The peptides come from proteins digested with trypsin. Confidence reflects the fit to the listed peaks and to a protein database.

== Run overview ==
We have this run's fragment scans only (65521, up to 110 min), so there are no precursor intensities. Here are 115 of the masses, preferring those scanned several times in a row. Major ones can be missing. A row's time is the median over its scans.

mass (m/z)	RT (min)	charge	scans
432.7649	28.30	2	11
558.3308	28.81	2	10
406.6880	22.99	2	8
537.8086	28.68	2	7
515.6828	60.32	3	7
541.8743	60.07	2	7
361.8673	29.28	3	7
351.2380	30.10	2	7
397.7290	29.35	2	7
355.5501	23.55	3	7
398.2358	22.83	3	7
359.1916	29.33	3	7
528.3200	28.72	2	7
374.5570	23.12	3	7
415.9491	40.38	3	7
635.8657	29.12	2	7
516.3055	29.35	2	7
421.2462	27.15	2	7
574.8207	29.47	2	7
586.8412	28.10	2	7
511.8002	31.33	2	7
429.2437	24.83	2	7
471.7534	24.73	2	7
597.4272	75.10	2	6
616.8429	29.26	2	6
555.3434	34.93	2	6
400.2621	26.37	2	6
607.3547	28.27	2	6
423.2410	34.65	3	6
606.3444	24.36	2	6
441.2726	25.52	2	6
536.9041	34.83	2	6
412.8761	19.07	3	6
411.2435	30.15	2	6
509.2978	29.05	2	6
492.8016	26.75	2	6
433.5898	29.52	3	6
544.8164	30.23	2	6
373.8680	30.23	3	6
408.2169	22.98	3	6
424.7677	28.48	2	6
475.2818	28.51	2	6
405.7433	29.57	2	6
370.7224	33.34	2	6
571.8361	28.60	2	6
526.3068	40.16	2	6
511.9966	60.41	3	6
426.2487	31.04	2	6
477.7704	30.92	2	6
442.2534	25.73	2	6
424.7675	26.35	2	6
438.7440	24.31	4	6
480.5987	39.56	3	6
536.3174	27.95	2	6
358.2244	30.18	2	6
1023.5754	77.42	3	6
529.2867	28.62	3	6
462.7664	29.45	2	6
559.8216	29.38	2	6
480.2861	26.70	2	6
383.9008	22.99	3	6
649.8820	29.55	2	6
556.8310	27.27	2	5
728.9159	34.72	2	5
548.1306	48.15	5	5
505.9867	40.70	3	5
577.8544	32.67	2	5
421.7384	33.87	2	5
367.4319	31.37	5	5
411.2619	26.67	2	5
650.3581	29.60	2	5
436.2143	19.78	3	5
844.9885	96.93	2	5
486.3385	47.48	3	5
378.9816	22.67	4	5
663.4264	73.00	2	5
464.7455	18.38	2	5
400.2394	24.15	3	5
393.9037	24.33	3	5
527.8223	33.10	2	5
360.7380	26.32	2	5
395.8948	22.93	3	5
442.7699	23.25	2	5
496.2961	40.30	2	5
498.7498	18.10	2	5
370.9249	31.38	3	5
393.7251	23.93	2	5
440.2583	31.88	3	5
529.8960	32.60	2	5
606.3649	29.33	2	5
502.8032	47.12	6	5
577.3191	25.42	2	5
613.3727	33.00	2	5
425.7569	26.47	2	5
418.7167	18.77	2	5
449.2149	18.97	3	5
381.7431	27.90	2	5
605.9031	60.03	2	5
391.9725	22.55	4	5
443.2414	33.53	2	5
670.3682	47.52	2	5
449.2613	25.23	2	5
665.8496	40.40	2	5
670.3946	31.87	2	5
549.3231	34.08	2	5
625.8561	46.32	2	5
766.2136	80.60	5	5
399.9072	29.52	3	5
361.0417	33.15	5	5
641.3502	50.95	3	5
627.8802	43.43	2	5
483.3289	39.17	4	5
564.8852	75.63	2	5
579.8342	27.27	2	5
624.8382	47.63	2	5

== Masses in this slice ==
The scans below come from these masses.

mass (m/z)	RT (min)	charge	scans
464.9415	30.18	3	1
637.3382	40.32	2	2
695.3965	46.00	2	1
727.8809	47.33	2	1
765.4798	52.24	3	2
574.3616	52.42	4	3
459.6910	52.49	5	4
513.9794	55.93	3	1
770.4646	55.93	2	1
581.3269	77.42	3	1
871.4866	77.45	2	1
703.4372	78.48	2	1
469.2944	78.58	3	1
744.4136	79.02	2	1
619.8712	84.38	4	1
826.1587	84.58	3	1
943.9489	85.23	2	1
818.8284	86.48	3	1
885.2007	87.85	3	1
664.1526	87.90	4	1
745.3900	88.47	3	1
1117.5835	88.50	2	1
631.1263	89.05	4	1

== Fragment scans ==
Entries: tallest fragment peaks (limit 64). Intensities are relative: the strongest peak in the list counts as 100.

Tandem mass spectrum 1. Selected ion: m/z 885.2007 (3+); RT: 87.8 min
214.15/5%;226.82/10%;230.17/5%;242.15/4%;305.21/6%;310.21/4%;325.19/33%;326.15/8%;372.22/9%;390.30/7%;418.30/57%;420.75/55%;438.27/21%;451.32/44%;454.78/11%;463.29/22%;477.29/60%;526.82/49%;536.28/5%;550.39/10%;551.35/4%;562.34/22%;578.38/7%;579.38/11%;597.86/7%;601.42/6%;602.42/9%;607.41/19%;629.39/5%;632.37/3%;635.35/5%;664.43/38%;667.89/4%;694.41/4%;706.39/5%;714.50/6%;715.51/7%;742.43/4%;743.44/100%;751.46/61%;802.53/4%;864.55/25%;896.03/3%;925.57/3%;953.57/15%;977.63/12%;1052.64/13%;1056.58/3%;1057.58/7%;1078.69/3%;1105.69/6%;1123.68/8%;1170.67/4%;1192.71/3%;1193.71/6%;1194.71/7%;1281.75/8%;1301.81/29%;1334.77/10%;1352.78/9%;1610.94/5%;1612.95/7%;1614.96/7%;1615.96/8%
Candidates, best first: {"[+304.2071]-IPGGNPIVAASAPVQLISGGVK[+304.2071]": 0.99}
Marked peaks:
- 451.32: y1+
- 550.39: y2+
- 607.41: y3+
- 664.43: y4+
- 751.46: y5+
- 864.55: y6+
- 977.63: y7+
- 1105.69: y8+
- 1301.81: y10+
- 418.30: b1+
- 629.39: b4+
- 743.44: b5+
- 953.57: b7+
- 1052.64: b8+
- 1123.68: b9+
- 1194.71: b10+
- 1281.75: b11+
- 1352.78: b12+
- 1334.77: b12-H2O+
- 390.30: a1+
- 925.57: a7+
- 214.15: int. QL-CO
- 242.15: int. QL
- 310.21: int. PIV
- 325.19: int. NPI
- 326.15: int. PGGN
- 438.27: int. PVQL
- 536.28: int. PGGNPI
- 551.35: int. PVQLI
- 305.21: cleaved tag

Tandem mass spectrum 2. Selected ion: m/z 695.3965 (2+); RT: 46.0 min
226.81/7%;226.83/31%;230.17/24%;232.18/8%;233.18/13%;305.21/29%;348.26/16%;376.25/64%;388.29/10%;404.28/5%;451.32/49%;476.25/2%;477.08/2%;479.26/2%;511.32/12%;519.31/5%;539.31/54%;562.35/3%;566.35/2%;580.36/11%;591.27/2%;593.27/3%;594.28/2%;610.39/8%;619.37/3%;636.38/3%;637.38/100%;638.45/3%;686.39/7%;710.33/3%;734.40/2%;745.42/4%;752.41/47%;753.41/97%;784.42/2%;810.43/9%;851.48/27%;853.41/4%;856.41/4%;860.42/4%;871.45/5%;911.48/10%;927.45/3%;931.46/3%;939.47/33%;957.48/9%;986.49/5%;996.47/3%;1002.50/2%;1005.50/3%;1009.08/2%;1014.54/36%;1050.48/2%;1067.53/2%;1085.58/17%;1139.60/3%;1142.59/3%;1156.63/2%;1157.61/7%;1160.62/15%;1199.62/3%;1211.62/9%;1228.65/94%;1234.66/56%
Candidates, best first: {"[+304.2071]-AYVDGEK[+304.2071]": 0.99}
Marked peaks:
- 451.32: y1+
- 580.36: y2+
- 637.38: y3+
- 752.41: y4+
- 851.48: y5+
- 1014.54: y6+
- 376.25: b1+
- 539.31: b2+
- 753.41: b4+
- 810.43: b5+
- 939.47: b6+
- 562.35: y2-H2O+
- 619.37: y3-H2O+
- 734.40: y4-H2O+
- 348.26: a1+
- 511.32: a2+
- 610.39: a3+
- 911.48: a6+
- 686.39: prec-H2O++
- 305.21: cleaved tag

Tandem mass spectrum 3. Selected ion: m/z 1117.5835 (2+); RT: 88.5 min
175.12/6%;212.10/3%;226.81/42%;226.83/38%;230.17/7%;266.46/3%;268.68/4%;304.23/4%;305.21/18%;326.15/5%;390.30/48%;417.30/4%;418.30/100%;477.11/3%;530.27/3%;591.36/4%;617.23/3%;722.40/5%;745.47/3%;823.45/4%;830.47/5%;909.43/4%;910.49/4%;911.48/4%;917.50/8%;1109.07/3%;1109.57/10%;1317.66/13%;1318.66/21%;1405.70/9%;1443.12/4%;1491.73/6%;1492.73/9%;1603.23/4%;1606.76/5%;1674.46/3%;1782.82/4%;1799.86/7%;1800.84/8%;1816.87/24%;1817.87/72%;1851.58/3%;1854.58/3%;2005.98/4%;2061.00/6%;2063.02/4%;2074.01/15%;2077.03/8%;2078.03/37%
Candidates, best first: {"[+304.2071]-LPNNSSPFYSTMGFLVR": 0.99}
Marked peaks:
- 175.12: y1+
- 591.36: y5+
- 722.40: y6+
- 823.45: y7+
- 910.49: y8+
- 1317.66: y11+
- 1491.73: y13+
- 1816.87: y16+
- 418.30: b1+
- 830.47: b5+
- 917.50: b6+
- 1799.86: y16-NH3+
- 390.30: a1+
- 1109.07: prec-NH3++
- 326.15: int. PNN
- 305.21: cleaved tag
- 1492.73: y13+ iso1

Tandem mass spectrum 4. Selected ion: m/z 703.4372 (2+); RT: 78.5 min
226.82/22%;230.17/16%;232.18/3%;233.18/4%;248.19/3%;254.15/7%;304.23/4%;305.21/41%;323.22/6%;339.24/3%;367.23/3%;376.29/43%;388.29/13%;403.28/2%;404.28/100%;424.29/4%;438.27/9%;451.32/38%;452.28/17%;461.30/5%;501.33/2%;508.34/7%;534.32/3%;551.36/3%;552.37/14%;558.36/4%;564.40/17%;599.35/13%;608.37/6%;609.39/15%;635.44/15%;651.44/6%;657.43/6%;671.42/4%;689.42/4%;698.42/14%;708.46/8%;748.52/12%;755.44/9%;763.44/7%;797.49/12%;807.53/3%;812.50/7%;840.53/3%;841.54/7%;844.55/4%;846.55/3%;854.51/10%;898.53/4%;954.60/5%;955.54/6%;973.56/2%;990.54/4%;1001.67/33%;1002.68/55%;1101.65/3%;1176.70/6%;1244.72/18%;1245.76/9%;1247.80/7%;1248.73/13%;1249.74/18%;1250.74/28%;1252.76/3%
Candidates, best first: {"[+304.2071]-FFVVTGK[+304.2071]": 0.99}
Marked peaks:
- 451.32: y1+
- 508.34: y2+
- 609.39: y3+
- 708.46: y4+
- 807.53: y5+
- 954.60: y6+
- 452.28: b1+
- 599.35: b2+
- 698.42: b3+
- 797.49: b4+
- 898.53: b5+
- 424.29: a1+
- 305.21: cleaved tag
Likely co-fragmented peptide: [+304.2071]-VPGVLALK[+304.2071] (2+), giving b2+ 501.33, b3+ 558.36, y2+ 564.40, y3+ 635.44, b4+ 657.43, y4+ 748.52, y7+ 1001.67

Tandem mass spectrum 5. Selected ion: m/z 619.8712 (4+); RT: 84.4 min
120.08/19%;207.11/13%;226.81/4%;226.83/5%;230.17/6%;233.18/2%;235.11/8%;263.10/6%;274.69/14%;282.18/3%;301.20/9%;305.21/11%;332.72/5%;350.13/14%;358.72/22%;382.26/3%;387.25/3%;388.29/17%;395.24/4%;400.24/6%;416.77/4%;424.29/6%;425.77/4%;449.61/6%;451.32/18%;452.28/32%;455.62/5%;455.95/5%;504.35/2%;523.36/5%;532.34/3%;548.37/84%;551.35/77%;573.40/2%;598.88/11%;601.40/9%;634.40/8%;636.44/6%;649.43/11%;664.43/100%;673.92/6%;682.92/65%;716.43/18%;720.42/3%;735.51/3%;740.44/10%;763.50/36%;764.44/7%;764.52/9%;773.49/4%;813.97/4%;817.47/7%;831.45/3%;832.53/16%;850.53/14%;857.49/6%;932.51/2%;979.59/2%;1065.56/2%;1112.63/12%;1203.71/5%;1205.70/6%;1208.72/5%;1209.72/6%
Candidates, best first: {"[+304.2071]-FVLVSFDPAK[+304.2071]DTPK[+304.2071]": 0.99}
Marked peaks:
- 451.32: y1+
- 548.37: y2+
- 274.69: y2++
- 649.43: y3+
- 764.44: y4+
- 598.88: y5++
- 634.40: y6++
- 682.92: y7++
- 455.62: y7+++
- 740.44: y8++
- 813.97: y9++
- 857.49: y10++
- 452.28: b1+
- 551.35: b2+
- 664.43: b3+
- 763.50: b4+
- 850.53: b5+
- 1112.63: b7+
- 673.92: y7-H2O++
- 832.53: b5-H2O+
- 979.59: b6-H2O+
- 424.29: a1+
- 523.36: a2+
- 636.44: a3+
- 735.51: a4+
- 207.11: int. SF-CO
- 235.11: int. SF
- 263.10: int. FD
- 350.13: int. SFD
- 504.35: int. AK[+304.2071]
- 601.40: int. PAK[+304.2071]
- 716.43: int. DPAK[+304.2071]
- 720.42: int. AK[+304.2071]DT
- 817.47: int. PAK[+304.2071]DT
- 120.08: Imm-F
- 305.21: cleaved tag
- 455.95: y7+++ iso1

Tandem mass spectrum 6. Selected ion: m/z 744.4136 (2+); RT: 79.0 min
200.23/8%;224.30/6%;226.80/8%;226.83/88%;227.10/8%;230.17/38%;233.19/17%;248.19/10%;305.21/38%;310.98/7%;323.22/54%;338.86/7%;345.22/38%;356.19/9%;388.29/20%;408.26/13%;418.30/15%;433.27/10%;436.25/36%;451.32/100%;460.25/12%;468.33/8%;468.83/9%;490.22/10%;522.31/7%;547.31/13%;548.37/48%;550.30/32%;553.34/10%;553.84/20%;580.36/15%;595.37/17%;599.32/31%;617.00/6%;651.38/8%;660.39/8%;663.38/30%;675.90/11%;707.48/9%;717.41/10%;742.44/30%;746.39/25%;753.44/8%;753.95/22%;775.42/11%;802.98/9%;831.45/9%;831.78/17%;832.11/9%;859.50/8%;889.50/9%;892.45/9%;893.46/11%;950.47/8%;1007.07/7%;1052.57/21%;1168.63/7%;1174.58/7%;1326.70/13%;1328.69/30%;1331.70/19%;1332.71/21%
Candidates, best first: {"[+304.2071]-MYFFGSK[+304.2071]": 0.99}
Marked peaks:
- 451.32: y1+
- 595.37: y3+
- 742.44: y4+
- 1052.57: y6+
- 436.25: b1+
- 599.32: b2+
- 746.39: b3+
- 893.46: b4+
- 950.47: b5+
- 408.26: a1+
- 305.21: cleaved tag

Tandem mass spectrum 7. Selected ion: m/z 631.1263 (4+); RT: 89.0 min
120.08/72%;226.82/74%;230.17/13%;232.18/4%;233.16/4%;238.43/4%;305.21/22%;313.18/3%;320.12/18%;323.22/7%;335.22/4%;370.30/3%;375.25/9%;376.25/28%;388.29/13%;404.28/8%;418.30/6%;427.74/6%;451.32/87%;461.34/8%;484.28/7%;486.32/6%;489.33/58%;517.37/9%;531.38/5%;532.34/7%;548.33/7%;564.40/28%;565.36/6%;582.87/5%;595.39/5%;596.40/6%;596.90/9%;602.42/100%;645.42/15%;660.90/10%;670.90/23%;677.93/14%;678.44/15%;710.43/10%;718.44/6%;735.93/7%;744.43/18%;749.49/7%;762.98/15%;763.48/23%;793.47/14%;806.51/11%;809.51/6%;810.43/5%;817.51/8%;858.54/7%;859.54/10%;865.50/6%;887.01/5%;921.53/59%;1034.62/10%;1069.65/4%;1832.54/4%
Candidates, best first: {"[+304.2071]-AILFGDLFDK[+304.2071]DNLK[+304.2071]": 0.99}
Marked peaks:
- 451.32: y1+
- 564.40: y2+
- 678.44: y3+
- 793.47: y4+
- 670.90: y6++
- 744.43: y7++
- 887.01: y10++
- 376.25: b1+
- 489.33: b2+
- 602.42: b3+
- 749.49: b4+
- 806.51: b5+
- 921.53: b6+
- 1034.62: b7+
- 735.93: y7-NH3++
- 461.34: a2+
- 320.12: int. FGD
- 548.33: int. DK[+304.2071]
- 810.43: int. FDK[+304.2071]D
- 120.08: Imm-F
- 305.21: cleaved tag

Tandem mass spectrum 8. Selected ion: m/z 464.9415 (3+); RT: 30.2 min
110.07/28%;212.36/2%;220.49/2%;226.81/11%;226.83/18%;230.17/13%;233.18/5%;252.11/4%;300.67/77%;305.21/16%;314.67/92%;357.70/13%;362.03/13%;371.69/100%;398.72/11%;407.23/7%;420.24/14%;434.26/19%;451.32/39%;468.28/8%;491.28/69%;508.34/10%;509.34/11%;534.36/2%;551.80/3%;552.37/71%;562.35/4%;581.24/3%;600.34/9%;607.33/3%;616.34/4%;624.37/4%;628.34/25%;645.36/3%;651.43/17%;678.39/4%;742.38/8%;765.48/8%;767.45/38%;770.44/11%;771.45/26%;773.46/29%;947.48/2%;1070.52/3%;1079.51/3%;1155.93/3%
Candidates, best first: {"[+304.2071]-EGHNVTK[+304.2071]": 0.99}
Marked peaks:
- 451.32: y1+
- 552.37: y2+
- 651.43: y3+
- 765.48: y4+
- 434.26: b1+
- 491.28: b2+
- 628.34: b3+
- 314.67: b3++
- 742.38: b4+
- 371.69: b4++
- 534.36: y2-H2O+
- 600.34: a3+
- 252.11: int. HN
- 110.07: Imm-H
- 305.21: cleaved tag

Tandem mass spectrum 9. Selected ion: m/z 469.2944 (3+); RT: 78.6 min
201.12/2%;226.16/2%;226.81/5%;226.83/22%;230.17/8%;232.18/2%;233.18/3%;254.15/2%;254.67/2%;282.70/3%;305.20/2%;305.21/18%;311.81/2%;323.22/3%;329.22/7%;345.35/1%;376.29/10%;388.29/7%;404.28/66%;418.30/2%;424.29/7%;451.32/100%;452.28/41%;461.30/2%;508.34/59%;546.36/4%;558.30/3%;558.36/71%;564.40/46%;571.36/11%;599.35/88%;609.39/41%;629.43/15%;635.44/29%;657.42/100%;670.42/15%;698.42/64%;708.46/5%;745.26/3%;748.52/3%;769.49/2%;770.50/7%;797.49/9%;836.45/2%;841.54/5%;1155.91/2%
The same neutral mass as scan 4, in a different charge state and at about the same time. Recurring here: that scan's b1+, b2+, b3+, b4+, y1+, y2+, y3+ and y4+.
Candidates, best first: {"[+304.2071]-FFVVTGK[+304.2071]": 0.99}
Marked peaks:
- 451.32: y1+
- 226.16: y1++
- 508.34: y2+
- 254.67: y2++
- 609.39: y3+
- 305.20: y3++
- 708.46: y4+
- 452.28: b1+
- 599.35: b2+
- 698.42: b3+
- 797.49: b4+
- 424.29: a1+
- 571.36: a2+
- 670.42: a3+
- 769.49: a4+
- 201.12: int. VT
- 305.21: cleaved tag
Likely co-fragmented peptide: [+304.2071]-VPGVLALK[+304.2071] (3+), giving b3+ 558.36, y2+ 564.40, y3+ 635.44, b4+ 657.42, y4+ 748.52, b5+ 770.50, b6+ 841.54

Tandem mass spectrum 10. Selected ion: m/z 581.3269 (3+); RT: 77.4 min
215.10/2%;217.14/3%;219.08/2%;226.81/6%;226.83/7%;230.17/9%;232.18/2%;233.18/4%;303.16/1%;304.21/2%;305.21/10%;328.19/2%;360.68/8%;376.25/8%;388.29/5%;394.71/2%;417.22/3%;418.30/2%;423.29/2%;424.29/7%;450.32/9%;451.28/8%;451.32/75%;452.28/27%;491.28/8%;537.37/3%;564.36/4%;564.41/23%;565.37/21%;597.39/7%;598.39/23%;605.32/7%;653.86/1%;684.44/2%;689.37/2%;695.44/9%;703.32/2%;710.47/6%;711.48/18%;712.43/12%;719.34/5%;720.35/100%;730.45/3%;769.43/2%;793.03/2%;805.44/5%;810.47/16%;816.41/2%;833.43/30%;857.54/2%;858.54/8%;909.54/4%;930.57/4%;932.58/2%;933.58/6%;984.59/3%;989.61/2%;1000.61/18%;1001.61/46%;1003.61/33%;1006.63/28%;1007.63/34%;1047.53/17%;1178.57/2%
Candidates, best first: {"[+304.2071]-ADNDLVDMIK[+304.2071]": 0.99}
Marked peaks:
- 451.32: y1+
- 564.41: y2+
- 695.44: y3+
- 810.47: y4+
- 909.54: y5+
- 376.25: b1+
- 491.28: b2+
- 605.32: b3+
- 720.35: b4+
- 833.43: b5+
- 1047.53: b7+
- 1178.57: b8+
- 703.32: b4-NH3+
- 816.41: b5-NH3+
- 805.44: a5+
- 215.10: int. VD
- 328.19: int. DLV
- 305.21: cleaved tag

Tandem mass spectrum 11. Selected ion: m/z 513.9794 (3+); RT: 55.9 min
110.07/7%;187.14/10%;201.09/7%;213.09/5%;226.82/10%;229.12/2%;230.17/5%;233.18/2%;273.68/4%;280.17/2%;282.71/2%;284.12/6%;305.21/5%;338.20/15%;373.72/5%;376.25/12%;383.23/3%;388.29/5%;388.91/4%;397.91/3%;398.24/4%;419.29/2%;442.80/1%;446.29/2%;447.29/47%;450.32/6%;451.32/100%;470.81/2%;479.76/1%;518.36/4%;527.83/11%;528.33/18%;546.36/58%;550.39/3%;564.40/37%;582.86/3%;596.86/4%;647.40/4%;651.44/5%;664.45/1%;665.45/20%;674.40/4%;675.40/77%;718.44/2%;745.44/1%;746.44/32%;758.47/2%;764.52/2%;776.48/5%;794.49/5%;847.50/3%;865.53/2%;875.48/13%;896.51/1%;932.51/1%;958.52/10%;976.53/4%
Candidates, best first: {"[+304.2071]-AAVEAETLK[+304.2071]": 0.99}
Marked peaks:
- 451.32: y1+
- 564.40: y2+
- 282.71: y2++
- 665.45: y3+
- 794.49: y4+
- 865.53: y5+
- 376.25: b1+
- 447.29: b2+
- 546.36: b3+
- 675.40: b4+
- 746.44: b5+
- 875.48: b6+
- 976.53: b7+
- 776.48: y4-H2O+
- 958.52: b7-H2O+
- 419.29: a2+
- 518.36: a3+
- 718.44: a5+
- 201.09: int. EA
- 229.12: int. VE
- 305.21: cleaved tag

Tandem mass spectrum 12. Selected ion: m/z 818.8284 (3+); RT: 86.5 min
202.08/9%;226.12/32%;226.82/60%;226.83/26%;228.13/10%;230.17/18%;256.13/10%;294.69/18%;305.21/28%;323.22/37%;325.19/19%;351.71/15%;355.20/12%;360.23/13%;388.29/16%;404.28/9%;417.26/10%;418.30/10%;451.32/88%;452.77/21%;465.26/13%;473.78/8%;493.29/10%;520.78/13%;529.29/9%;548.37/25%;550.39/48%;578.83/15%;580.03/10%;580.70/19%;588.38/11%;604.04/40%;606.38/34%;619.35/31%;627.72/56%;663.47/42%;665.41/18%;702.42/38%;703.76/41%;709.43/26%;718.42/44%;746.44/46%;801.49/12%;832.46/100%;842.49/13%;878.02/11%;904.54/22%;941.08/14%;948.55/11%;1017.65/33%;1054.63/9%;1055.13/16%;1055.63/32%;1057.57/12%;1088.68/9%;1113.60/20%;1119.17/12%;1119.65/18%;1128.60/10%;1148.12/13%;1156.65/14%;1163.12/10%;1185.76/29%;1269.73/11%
Candidates, best first: {"[+304.2071]-AGWVNPQVLPAPSAVLVK[+304.2071]": 0.99}
Marked peaks:
- 451.32: y1+
- 550.39: y2+
- 663.47: y3+
- 1017.65: y7+
- 1185.76: y9+
- 619.35: b3+
- 718.42: b4+
- 832.46: b5+
- 1057.57: b7+
- 1156.65: b8+
- 1269.73: b9+
- 256.13: int. APS
- 325.19: int. PQV
- 355.20: int. PSAV
- 305.21: cleaved tag

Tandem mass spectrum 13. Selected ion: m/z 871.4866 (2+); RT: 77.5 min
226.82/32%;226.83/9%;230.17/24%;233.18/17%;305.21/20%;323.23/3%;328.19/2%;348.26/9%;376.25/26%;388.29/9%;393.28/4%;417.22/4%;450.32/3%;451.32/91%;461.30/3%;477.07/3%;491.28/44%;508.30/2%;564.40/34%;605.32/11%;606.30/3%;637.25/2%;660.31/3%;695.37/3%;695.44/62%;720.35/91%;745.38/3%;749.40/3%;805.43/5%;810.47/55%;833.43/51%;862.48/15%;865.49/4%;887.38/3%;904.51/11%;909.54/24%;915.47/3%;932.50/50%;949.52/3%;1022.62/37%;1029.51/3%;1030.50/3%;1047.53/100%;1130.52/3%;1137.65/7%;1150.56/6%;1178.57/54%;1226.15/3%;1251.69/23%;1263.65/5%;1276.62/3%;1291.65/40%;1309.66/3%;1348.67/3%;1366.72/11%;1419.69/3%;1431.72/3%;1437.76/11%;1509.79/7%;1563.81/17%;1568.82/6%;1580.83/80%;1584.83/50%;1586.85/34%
The same neutral mass as scan 10, at another charge and at about the same time. Recurring here: that scan's b5+, b7+, b8+, y1+, y2+, y3+, y4+ and y5+.
Candidates, best first: {"[+304.2071]-ADNDLVDMIK[+304.2071]": 0.99}
Marked peaks:
- 451.32: y1+
- 564.40: y2+
- 695.44: y3+
- 810.47: y4+
- 909.54: y5+
- 1022.62: y6+
- 1137.65: y7+
- 1251.69: y8+
- 1366.72: y9+
- 376.25: b1+
- 491.28: b2+
- 605.32: b3+
- 720.35: b4+
- 833.43: b5+
- 932.50: b6+
- 1047.53: b7+
- 1178.57: b8+
- 1291.65: b9+
- 915.47: b6-NH3+
- 1029.51: b7-H2O+
- 1030.50: b7-NH3+
- 348.26: a1+
- 805.43: a5+
- 904.51: a6+
- 862.48: prec-H2O++
- 328.19: int. DLV
- 305.21: cleaved tag

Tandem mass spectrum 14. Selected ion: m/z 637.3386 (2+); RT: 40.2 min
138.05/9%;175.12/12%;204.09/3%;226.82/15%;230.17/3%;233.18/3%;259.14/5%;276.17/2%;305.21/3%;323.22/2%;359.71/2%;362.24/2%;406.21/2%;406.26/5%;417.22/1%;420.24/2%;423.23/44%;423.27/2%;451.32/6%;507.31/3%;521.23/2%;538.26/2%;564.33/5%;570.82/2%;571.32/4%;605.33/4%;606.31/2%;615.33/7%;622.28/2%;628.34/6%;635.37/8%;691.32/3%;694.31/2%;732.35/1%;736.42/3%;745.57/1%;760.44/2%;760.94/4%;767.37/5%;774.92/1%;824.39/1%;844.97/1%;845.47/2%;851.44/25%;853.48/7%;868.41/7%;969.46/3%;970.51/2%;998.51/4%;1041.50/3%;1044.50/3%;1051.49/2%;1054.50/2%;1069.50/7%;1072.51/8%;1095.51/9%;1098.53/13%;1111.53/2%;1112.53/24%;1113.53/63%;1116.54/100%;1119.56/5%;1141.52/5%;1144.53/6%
Candidates, best first: {"[+304.2071]-TTGATDFTR": 0.99}
Marked peaks:
- 175.12: y1+
- 276.17: y2+
- 423.23: y3+
- 538.26: y4+
- 767.37: y7+
- 868.41: y8+
- 406.26: b1+
- 507.31: b2+
- 564.33: b3+
- 635.37: b4+
- 736.42: b5+
- 851.44: b6+
- 998.51: b7+
- 259.14: y2-NH3+
- 406.21: y3-NH3+
- 521.23: y4-NH3+
- 622.28: y5-NH3+
- 970.51: a7+
- 628.34: prec-H2O++
- 305.21: cleaved tag

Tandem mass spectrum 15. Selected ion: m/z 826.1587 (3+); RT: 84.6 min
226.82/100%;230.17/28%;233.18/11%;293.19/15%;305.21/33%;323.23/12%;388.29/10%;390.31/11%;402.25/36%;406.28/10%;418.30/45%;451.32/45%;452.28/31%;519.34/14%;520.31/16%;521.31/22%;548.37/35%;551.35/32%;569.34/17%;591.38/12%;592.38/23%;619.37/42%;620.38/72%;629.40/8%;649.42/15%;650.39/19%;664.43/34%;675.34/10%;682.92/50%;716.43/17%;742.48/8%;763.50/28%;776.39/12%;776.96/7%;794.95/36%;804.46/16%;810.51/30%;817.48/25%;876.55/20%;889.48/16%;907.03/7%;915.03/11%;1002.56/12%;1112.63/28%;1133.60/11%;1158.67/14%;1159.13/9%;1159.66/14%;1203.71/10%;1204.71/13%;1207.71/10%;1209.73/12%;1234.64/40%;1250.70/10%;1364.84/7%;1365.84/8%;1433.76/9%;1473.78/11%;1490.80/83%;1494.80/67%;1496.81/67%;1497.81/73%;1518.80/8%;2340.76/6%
Same neutral mass as scan 5, at another charge and at about the same time. Recurring here: that scan's b2+, b3+, b4+, b7+, y1+, y2+, y3+ and y7++.
Candidates, best first: {"[+304.2071]-FVLVSFDPAK[+304.2071]DTPK[+304.2071]": 0.99}
Marked peaks:
- 451.32: y1+
- 548.37: y2+
- 649.42: y3+
- 1364.84: y7+
- 682.92: y7++
- 907.03: y11++
- 452.28: b1+
- 551.35: b2+
- 664.43: b3+
- 763.50: b4+
- 1112.63: b7+
- 305.21: cleaved tag
- 1365.84: y7+ iso1
Likely co-fragmented peptide: [+304.2071]-LTMLLTGTDNIR (2+), giving y3+ 402.25, b2+ 519.34, b3+ 650.39, y6+ 675.34, y7+ 776.39, b5+ 876.55, y8+ 889.48, y9+ 1002.56, y10+ 1133.60, y11+ 1234.64, b9+ 1250.70

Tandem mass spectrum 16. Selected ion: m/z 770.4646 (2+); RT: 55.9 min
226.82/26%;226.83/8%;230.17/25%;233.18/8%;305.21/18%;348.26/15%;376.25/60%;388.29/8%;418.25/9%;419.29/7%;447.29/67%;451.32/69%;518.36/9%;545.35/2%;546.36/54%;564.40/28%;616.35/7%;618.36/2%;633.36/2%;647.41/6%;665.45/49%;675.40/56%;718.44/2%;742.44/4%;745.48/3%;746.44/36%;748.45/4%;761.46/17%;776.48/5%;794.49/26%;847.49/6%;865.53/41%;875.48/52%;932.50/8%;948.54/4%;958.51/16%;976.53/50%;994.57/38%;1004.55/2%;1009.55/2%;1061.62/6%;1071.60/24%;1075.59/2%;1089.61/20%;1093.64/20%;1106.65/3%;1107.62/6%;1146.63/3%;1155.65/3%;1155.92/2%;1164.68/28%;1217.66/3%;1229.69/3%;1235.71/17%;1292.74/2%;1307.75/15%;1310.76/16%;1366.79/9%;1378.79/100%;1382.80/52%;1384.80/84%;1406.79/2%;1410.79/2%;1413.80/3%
The same neutral mass as scan 11, in a different charge state and at about the same time. Shared peaks include scan 11's b5+, b6+, b7+, y1+, y2+, y3+, y4+ and y5+.
Candidates, best first: {"[+304.2071]-AAVEAETLK[+304.2071]": 0.99}
Marked peaks:
- 451.32: y1+
- 564.40: y2+
- 665.45: y3+
- 794.49: y4+
- 865.53: y5+
- 994.57: y6+
- 1093.64: y7+
- 1164.68: y8+
- 376.25: b1+
- 447.29: b2+
- 546.36: b3+
- 675.40: b4+
- 746.44: b5+
- 875.48: b6+
- 976.53: b7+
- 1089.61: b8+
- 776.48: y4-H2O+
- 958.51: b7-H2O+
- 1071.60: b8-H2O+
- 348.26: a1+
- 419.29: a2+
- 518.36: a3+
- 647.41: a4+
- 718.44: a5+
- 847.49: a6+
- 948.54: a7+
- 1061.62: a8+
- 761.46: prec-H2O++
- 305.21: cleaved tag

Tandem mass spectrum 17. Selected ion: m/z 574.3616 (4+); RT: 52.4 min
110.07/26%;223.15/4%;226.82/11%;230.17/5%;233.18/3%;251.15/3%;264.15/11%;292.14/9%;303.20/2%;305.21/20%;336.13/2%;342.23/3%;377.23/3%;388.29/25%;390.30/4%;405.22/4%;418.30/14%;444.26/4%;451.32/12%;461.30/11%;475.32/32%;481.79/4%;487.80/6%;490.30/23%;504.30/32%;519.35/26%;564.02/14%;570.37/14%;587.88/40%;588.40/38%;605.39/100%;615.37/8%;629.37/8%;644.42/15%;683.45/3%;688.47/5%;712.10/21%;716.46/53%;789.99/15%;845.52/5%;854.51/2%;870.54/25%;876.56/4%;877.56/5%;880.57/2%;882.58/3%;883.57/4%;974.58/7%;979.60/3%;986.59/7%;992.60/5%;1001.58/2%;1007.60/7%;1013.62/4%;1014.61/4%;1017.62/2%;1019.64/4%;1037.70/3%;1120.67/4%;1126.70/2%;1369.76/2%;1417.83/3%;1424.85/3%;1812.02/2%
Candidates, best first: {"[+304.2071]-IGIQPGHIHK[+304.2071]PGK[+304.2071]": 0.99}
Marked peaks:
- 451.32: y1+
- 605.39: y3+
- 303.20: y3++
- 1037.70: y4+
- 519.35: y4++
- 587.88: y5++
- 644.42: y6++
- 789.99: y9++
- 418.30: b1+
- 475.32: b2+
- 588.40: b3+
- 716.46: b4+
- 870.54: b6+
- 1007.60: b7+
- 504.30: b7++
- 1120.67: b8+
- 629.37: b9++
- 845.52: b10++
- 564.02: b10+++
- 615.37: b12+++
- 390.30: a1+
- 979.60: a7+
- 223.15: int. HI-CO
- 251.15: int. HI
- 292.14: int. PGH
- 405.22: int. PGHI
- 570.37: int. HK[+304.2071]
- 683.45: int. IHK[+304.2071]
- 974.58: int. PGHIHK[+304.2071]
- 110.07: Imm-H
- 305.21: cleaved tag

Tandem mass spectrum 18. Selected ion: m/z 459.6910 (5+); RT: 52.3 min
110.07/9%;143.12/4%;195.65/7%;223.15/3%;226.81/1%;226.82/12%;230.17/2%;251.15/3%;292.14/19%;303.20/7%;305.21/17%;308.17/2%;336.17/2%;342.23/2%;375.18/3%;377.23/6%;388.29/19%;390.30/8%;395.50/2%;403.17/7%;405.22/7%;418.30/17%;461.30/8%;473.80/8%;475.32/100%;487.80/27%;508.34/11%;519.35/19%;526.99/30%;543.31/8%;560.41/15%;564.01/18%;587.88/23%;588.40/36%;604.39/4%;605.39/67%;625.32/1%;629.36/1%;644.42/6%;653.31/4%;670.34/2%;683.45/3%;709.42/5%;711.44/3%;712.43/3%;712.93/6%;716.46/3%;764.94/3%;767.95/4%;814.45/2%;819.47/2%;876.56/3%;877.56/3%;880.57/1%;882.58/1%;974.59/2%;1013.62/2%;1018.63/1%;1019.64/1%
Same neutral mass as scan 17, in a different charge state and at about the same time. Shared peaks include that scan's b2+, b3+, b4+, y3+, y3++, y4++, y5++ and y6++.
Candidates, best first: {"[+304.2071]-IGIQPGHIHK[+304.2071]PGK[+304.2071]": 0.99}
Marked peaks:
- 508.34: y2+
- 605.39: y3+
- 303.20: y3++
- 519.35: y4++
- 587.88: y5++
- 644.42: y6++
- 526.99: y9+++
- 418.30: b1+
- 475.32: b2+
- 588.40: b3+
- 716.46: b4+
- 390.30: a1+
- 560.41: a3+
- 223.15: int. HI-CO
- 251.15: int. HI
- 292.14: int. PGH
- 308.17: int. GHI
- 405.22: int. PGHI
- 683.45: int. IHK[+304.2071]
- 974.59: int. PGHIHK[+304.2071]
- 110.07: Imm-H
- 305.21: cleaved tag

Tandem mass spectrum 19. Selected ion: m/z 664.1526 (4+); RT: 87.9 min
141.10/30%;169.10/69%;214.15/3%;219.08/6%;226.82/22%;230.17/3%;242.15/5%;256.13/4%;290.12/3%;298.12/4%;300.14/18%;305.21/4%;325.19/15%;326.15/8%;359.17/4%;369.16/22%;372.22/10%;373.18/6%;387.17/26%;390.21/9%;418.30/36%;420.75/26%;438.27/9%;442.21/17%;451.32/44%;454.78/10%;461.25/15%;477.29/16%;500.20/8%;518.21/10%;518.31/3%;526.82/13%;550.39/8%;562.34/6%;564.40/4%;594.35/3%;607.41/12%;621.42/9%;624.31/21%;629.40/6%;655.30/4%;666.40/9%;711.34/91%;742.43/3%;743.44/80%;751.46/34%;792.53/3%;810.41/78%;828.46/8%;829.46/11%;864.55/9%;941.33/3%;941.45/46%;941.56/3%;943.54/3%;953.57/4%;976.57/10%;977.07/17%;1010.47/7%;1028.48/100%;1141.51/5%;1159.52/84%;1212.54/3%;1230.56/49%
Same neutral mass as scan 1, in a different charge state and at about the same time. Recurring here: that scan's b4+, b5+, b7+, y1+, y2+, y3+, y5+ and y6+.
Candidates, best first: {"[+304.2071]-IPGGNPIVAASAPVQLISGGVK[+304.2071]": 0.90}
Marked peaks:
- 451.32: y1+
- 550.39: y2+
- 607.41: y3+
- 751.46: y5+
- 864.55: y6+
- 418.30: b1+
- 629.40: b4+
- 743.44: b5+
- 953.57: b7+
- 305.21: cleaved tag

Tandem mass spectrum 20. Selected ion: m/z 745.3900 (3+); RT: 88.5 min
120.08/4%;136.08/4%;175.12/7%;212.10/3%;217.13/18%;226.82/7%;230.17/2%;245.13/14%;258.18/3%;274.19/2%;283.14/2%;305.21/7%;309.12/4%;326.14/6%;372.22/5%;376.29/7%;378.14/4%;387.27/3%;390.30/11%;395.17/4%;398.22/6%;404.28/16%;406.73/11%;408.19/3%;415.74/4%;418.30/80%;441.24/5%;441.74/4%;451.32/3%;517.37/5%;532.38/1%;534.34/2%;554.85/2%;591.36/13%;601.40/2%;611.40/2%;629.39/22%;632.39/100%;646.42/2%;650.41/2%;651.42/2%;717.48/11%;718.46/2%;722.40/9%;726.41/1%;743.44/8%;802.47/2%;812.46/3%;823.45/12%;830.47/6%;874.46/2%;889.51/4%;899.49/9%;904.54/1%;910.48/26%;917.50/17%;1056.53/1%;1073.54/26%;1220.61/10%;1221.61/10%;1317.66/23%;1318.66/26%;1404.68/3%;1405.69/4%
The same neutral mass as scan 3, at another charge and at about the same time. The peaks in common include scan 3's b5+, b6+, y1+, y5+, y6+, y7+, y8+ and y11+.
Candidates, best first: {"[+304.2071]-LPNNSSPFYSTMGFLVR": 0.99}
Marked peaks:
- 175.12: y1+
- 274.19: y2+
- 387.27: y3+
- 534.34: y4+
- 591.36: y5+
- 722.40: y6+
- 823.45: y7+
- 910.48: y8+
- 1073.54: y9+
- 1220.61: y10+
- 1317.66: y11+
- 418.30: b1+
- 629.39: b3+
- 743.44: b4+
- 830.47: b5+
- 917.50: b6+
- 726.41: b4-NH3+
- 812.46: b5-H2O+
- 899.49: b6-H2O+
- 390.30: a1+
- 601.40: a3+
- 802.47: a5+
- 889.51: a6+
- 212.10: int. PN
- 217.13: int. PF-CO
- 245.13: int. PF
- 326.14: int. PNN
- 408.19: int. PFY
- 120.08: Imm-F
- 136.08: Imm-Y
- 305.21: cleaved tag
- 1221.61: y10+ iso1
- 1318.66: y11+ iso1

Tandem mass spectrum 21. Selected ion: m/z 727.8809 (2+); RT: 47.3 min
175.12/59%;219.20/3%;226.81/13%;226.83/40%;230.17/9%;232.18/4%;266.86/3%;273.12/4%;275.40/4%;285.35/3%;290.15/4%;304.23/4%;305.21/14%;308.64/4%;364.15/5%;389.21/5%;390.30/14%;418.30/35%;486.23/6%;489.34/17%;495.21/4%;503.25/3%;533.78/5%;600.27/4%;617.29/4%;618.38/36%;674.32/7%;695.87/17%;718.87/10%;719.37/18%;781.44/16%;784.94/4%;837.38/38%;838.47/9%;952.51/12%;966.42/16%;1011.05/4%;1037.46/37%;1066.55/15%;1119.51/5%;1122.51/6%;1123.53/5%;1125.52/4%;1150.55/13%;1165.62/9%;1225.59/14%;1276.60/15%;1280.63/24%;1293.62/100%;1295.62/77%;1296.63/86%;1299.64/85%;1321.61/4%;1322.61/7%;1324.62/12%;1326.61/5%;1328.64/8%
Candidates, best first: {"[+304.2071]-LAEYGNNVDR": 0.99}
Marked peaks:
- 175.12: y1+
- 290.15: y2+
- 389.21: y3+
- 503.25: y4+
- 617.29: y5+
- 674.32: y6+
- 837.38: y7+
- 966.42: y8+
- 1037.46: y9+
- 418.30: b1+
- 489.34: b2+
- 618.38: b3+
- 781.44: b4+
- 838.47: b5+
- 952.51: b6+
- 1066.55: b7+
- 1165.62: b8+
- 273.12: y2-NH3+
- 486.23: y4-NH3+
- 600.27: y5-NH3+
- 390.30: a1+
- 718.87: prec-H2O++
- 719.37: prec-NH3++
- 364.15: int. AEY
- 305.21: cleaved tag

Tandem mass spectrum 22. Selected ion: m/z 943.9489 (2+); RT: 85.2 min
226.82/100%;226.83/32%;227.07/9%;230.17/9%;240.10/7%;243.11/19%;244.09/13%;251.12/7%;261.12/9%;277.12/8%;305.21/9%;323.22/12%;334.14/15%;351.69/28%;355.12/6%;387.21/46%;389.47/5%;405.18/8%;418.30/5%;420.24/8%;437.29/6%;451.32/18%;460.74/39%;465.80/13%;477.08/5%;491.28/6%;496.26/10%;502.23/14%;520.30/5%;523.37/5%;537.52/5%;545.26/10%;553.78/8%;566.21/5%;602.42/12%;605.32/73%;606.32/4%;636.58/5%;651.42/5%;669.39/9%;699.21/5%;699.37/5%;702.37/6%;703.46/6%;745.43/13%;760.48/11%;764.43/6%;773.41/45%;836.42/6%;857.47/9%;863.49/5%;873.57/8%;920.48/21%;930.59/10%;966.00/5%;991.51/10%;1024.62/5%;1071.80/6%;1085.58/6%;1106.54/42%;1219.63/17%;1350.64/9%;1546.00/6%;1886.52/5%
Candidates, best first: {"[+304.2071]-DANPAFADLMFEQN": 0.99}
Marked peaks:
- 261.12: y2+
- 420.24: b1+
- 491.28: b2+
- 605.32: b3+
- 702.37: b4+
- 773.41: b5+
- 920.48: b6+
- 991.51: b7+
- 1106.54: b8+
- 1219.63: b9+
- 243.11: y2-H2O+
- 244.09: y2-NH3+
- 334.14: int. FAD
- 405.18: int. FEQ
- 502.23: int. PAFAD
- 305.21: cleaved tag

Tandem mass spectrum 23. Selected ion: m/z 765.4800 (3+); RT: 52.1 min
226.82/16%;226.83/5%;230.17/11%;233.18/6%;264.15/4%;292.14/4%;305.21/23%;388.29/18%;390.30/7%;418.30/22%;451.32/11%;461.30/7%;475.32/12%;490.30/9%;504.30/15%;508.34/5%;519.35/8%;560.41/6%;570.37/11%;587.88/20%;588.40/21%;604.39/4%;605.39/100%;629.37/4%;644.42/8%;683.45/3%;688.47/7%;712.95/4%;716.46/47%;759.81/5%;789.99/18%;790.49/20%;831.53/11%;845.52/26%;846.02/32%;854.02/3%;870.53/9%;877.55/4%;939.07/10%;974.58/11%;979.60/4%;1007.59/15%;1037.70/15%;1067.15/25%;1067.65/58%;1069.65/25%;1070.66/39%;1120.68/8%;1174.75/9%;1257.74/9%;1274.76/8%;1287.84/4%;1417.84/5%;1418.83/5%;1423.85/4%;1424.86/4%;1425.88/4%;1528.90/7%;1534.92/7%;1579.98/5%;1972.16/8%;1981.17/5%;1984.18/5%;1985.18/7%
Same neutral mass as scan 18, in a different charge state and at about the same time. Recurring here: that scan's b2+, b3+, b4+, y2+, y3+, y4++, y5++ and y6++.
Candidates, best first: {"[+304.2071]-IGIQPGHIHK[+304.2071]PGK[+304.2071]": 0.99}
Marked peaks:
- 451.32: y1+
- 508.34: y2+
- 605.39: y3+
- 1037.70: y4+
- 519.35: y4++
- 1174.75: y5+
- 587.88: y5++
- 1287.84: y6+
- 644.42: y6++
- 712.95: y7++
- 789.99: y9++
- 854.02: y10++
- 939.07: y12++
- 418.30: b1+
- 475.32: b2+
- 588.40: b3+
- 716.46: b4+
- 870.53: b6+
- 1007.59: b7+
- 504.30: b7++
- 1120.68: b8+
- 1257.74: b9+
- 629.37: b9++
- 845.52: b10++
- 390.30: a1+
- 560.41: a3+
- 688.47: a4+
- 979.60: a7+
- 759.81: prec-NH3+++
- 292.14: int. PGH
- 570.37: int. HK[+304.2071]
- 683.45: int. IHK[+304.2071]
- 974.58: int. PGHIHK[+304.2071]
- 305.21: cleaved tag
- 790.49: y9++ iso1
- 846.02: b10++ iso1

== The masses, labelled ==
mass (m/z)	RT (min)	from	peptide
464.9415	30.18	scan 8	[+304.2071]-EGHNVTK[+304.2071]
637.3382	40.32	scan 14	[+304.2071]-TTGATDFTR
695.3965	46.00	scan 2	[+304.2071]-AYVDGEK[+304.2071]
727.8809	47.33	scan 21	[+304.2071]-LAEYGNNVDR
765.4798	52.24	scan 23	[+304.2071]-IGIQPGHIHK[+304.2071]PGK[+304.2071]
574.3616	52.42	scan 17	[+304.2071]-IGIQPGHIHK[+304.2071]PGK[+304.2071]
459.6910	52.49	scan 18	[+304.2071]-IGIQPGHIHK[+304.2071]PGK[+304.2071]
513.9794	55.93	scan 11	[+304.2071]-AAVEAETLK[+304.2071]
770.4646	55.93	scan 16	[+304.2071]-AAVEAETLK[+304.2071]
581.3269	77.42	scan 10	[+304.2071]-ADNDLVDMIK[+304.2071]
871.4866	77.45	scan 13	[+304.2071]-ADNDLVDMIK[+304.2071]
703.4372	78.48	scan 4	[+304.2071]-FFVVTGK[+304.2071]
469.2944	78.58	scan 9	[+304.2071]-FFVVTGK[+304.2071]
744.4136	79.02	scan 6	[+304.2071]-MYFFGSK[+304.2071]
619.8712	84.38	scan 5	[+304.2071]-FVLVSFDPAK[+304.2071]DTPK[+304.2071]
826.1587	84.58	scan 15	[+304.2071]-FVLVSFDPAK[+304.2071]DTPK[+304.2071]
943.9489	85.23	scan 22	[+304.2071]-DANPAFADLMFEQN
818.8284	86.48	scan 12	[+304.2071]-AGWVNPQVLPAPSAVLVK[+304.2071]
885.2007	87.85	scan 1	[+304.2071]-IPGGNPIVAASAPVQLISGGVK[+304.2071]
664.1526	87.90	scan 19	[+304.2071]-IPGGNPIVAASAPVQLISGGVK[+304.2071]
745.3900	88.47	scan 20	[+304.2071]-LPNNSSPFYSTMGFLVR
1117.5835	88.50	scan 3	[+304.2071]-LPNNSSPFYSTMGFLVR
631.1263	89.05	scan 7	[+304.2071]-AILFGDLFDK[+304.2071]DNLK[+304.2071]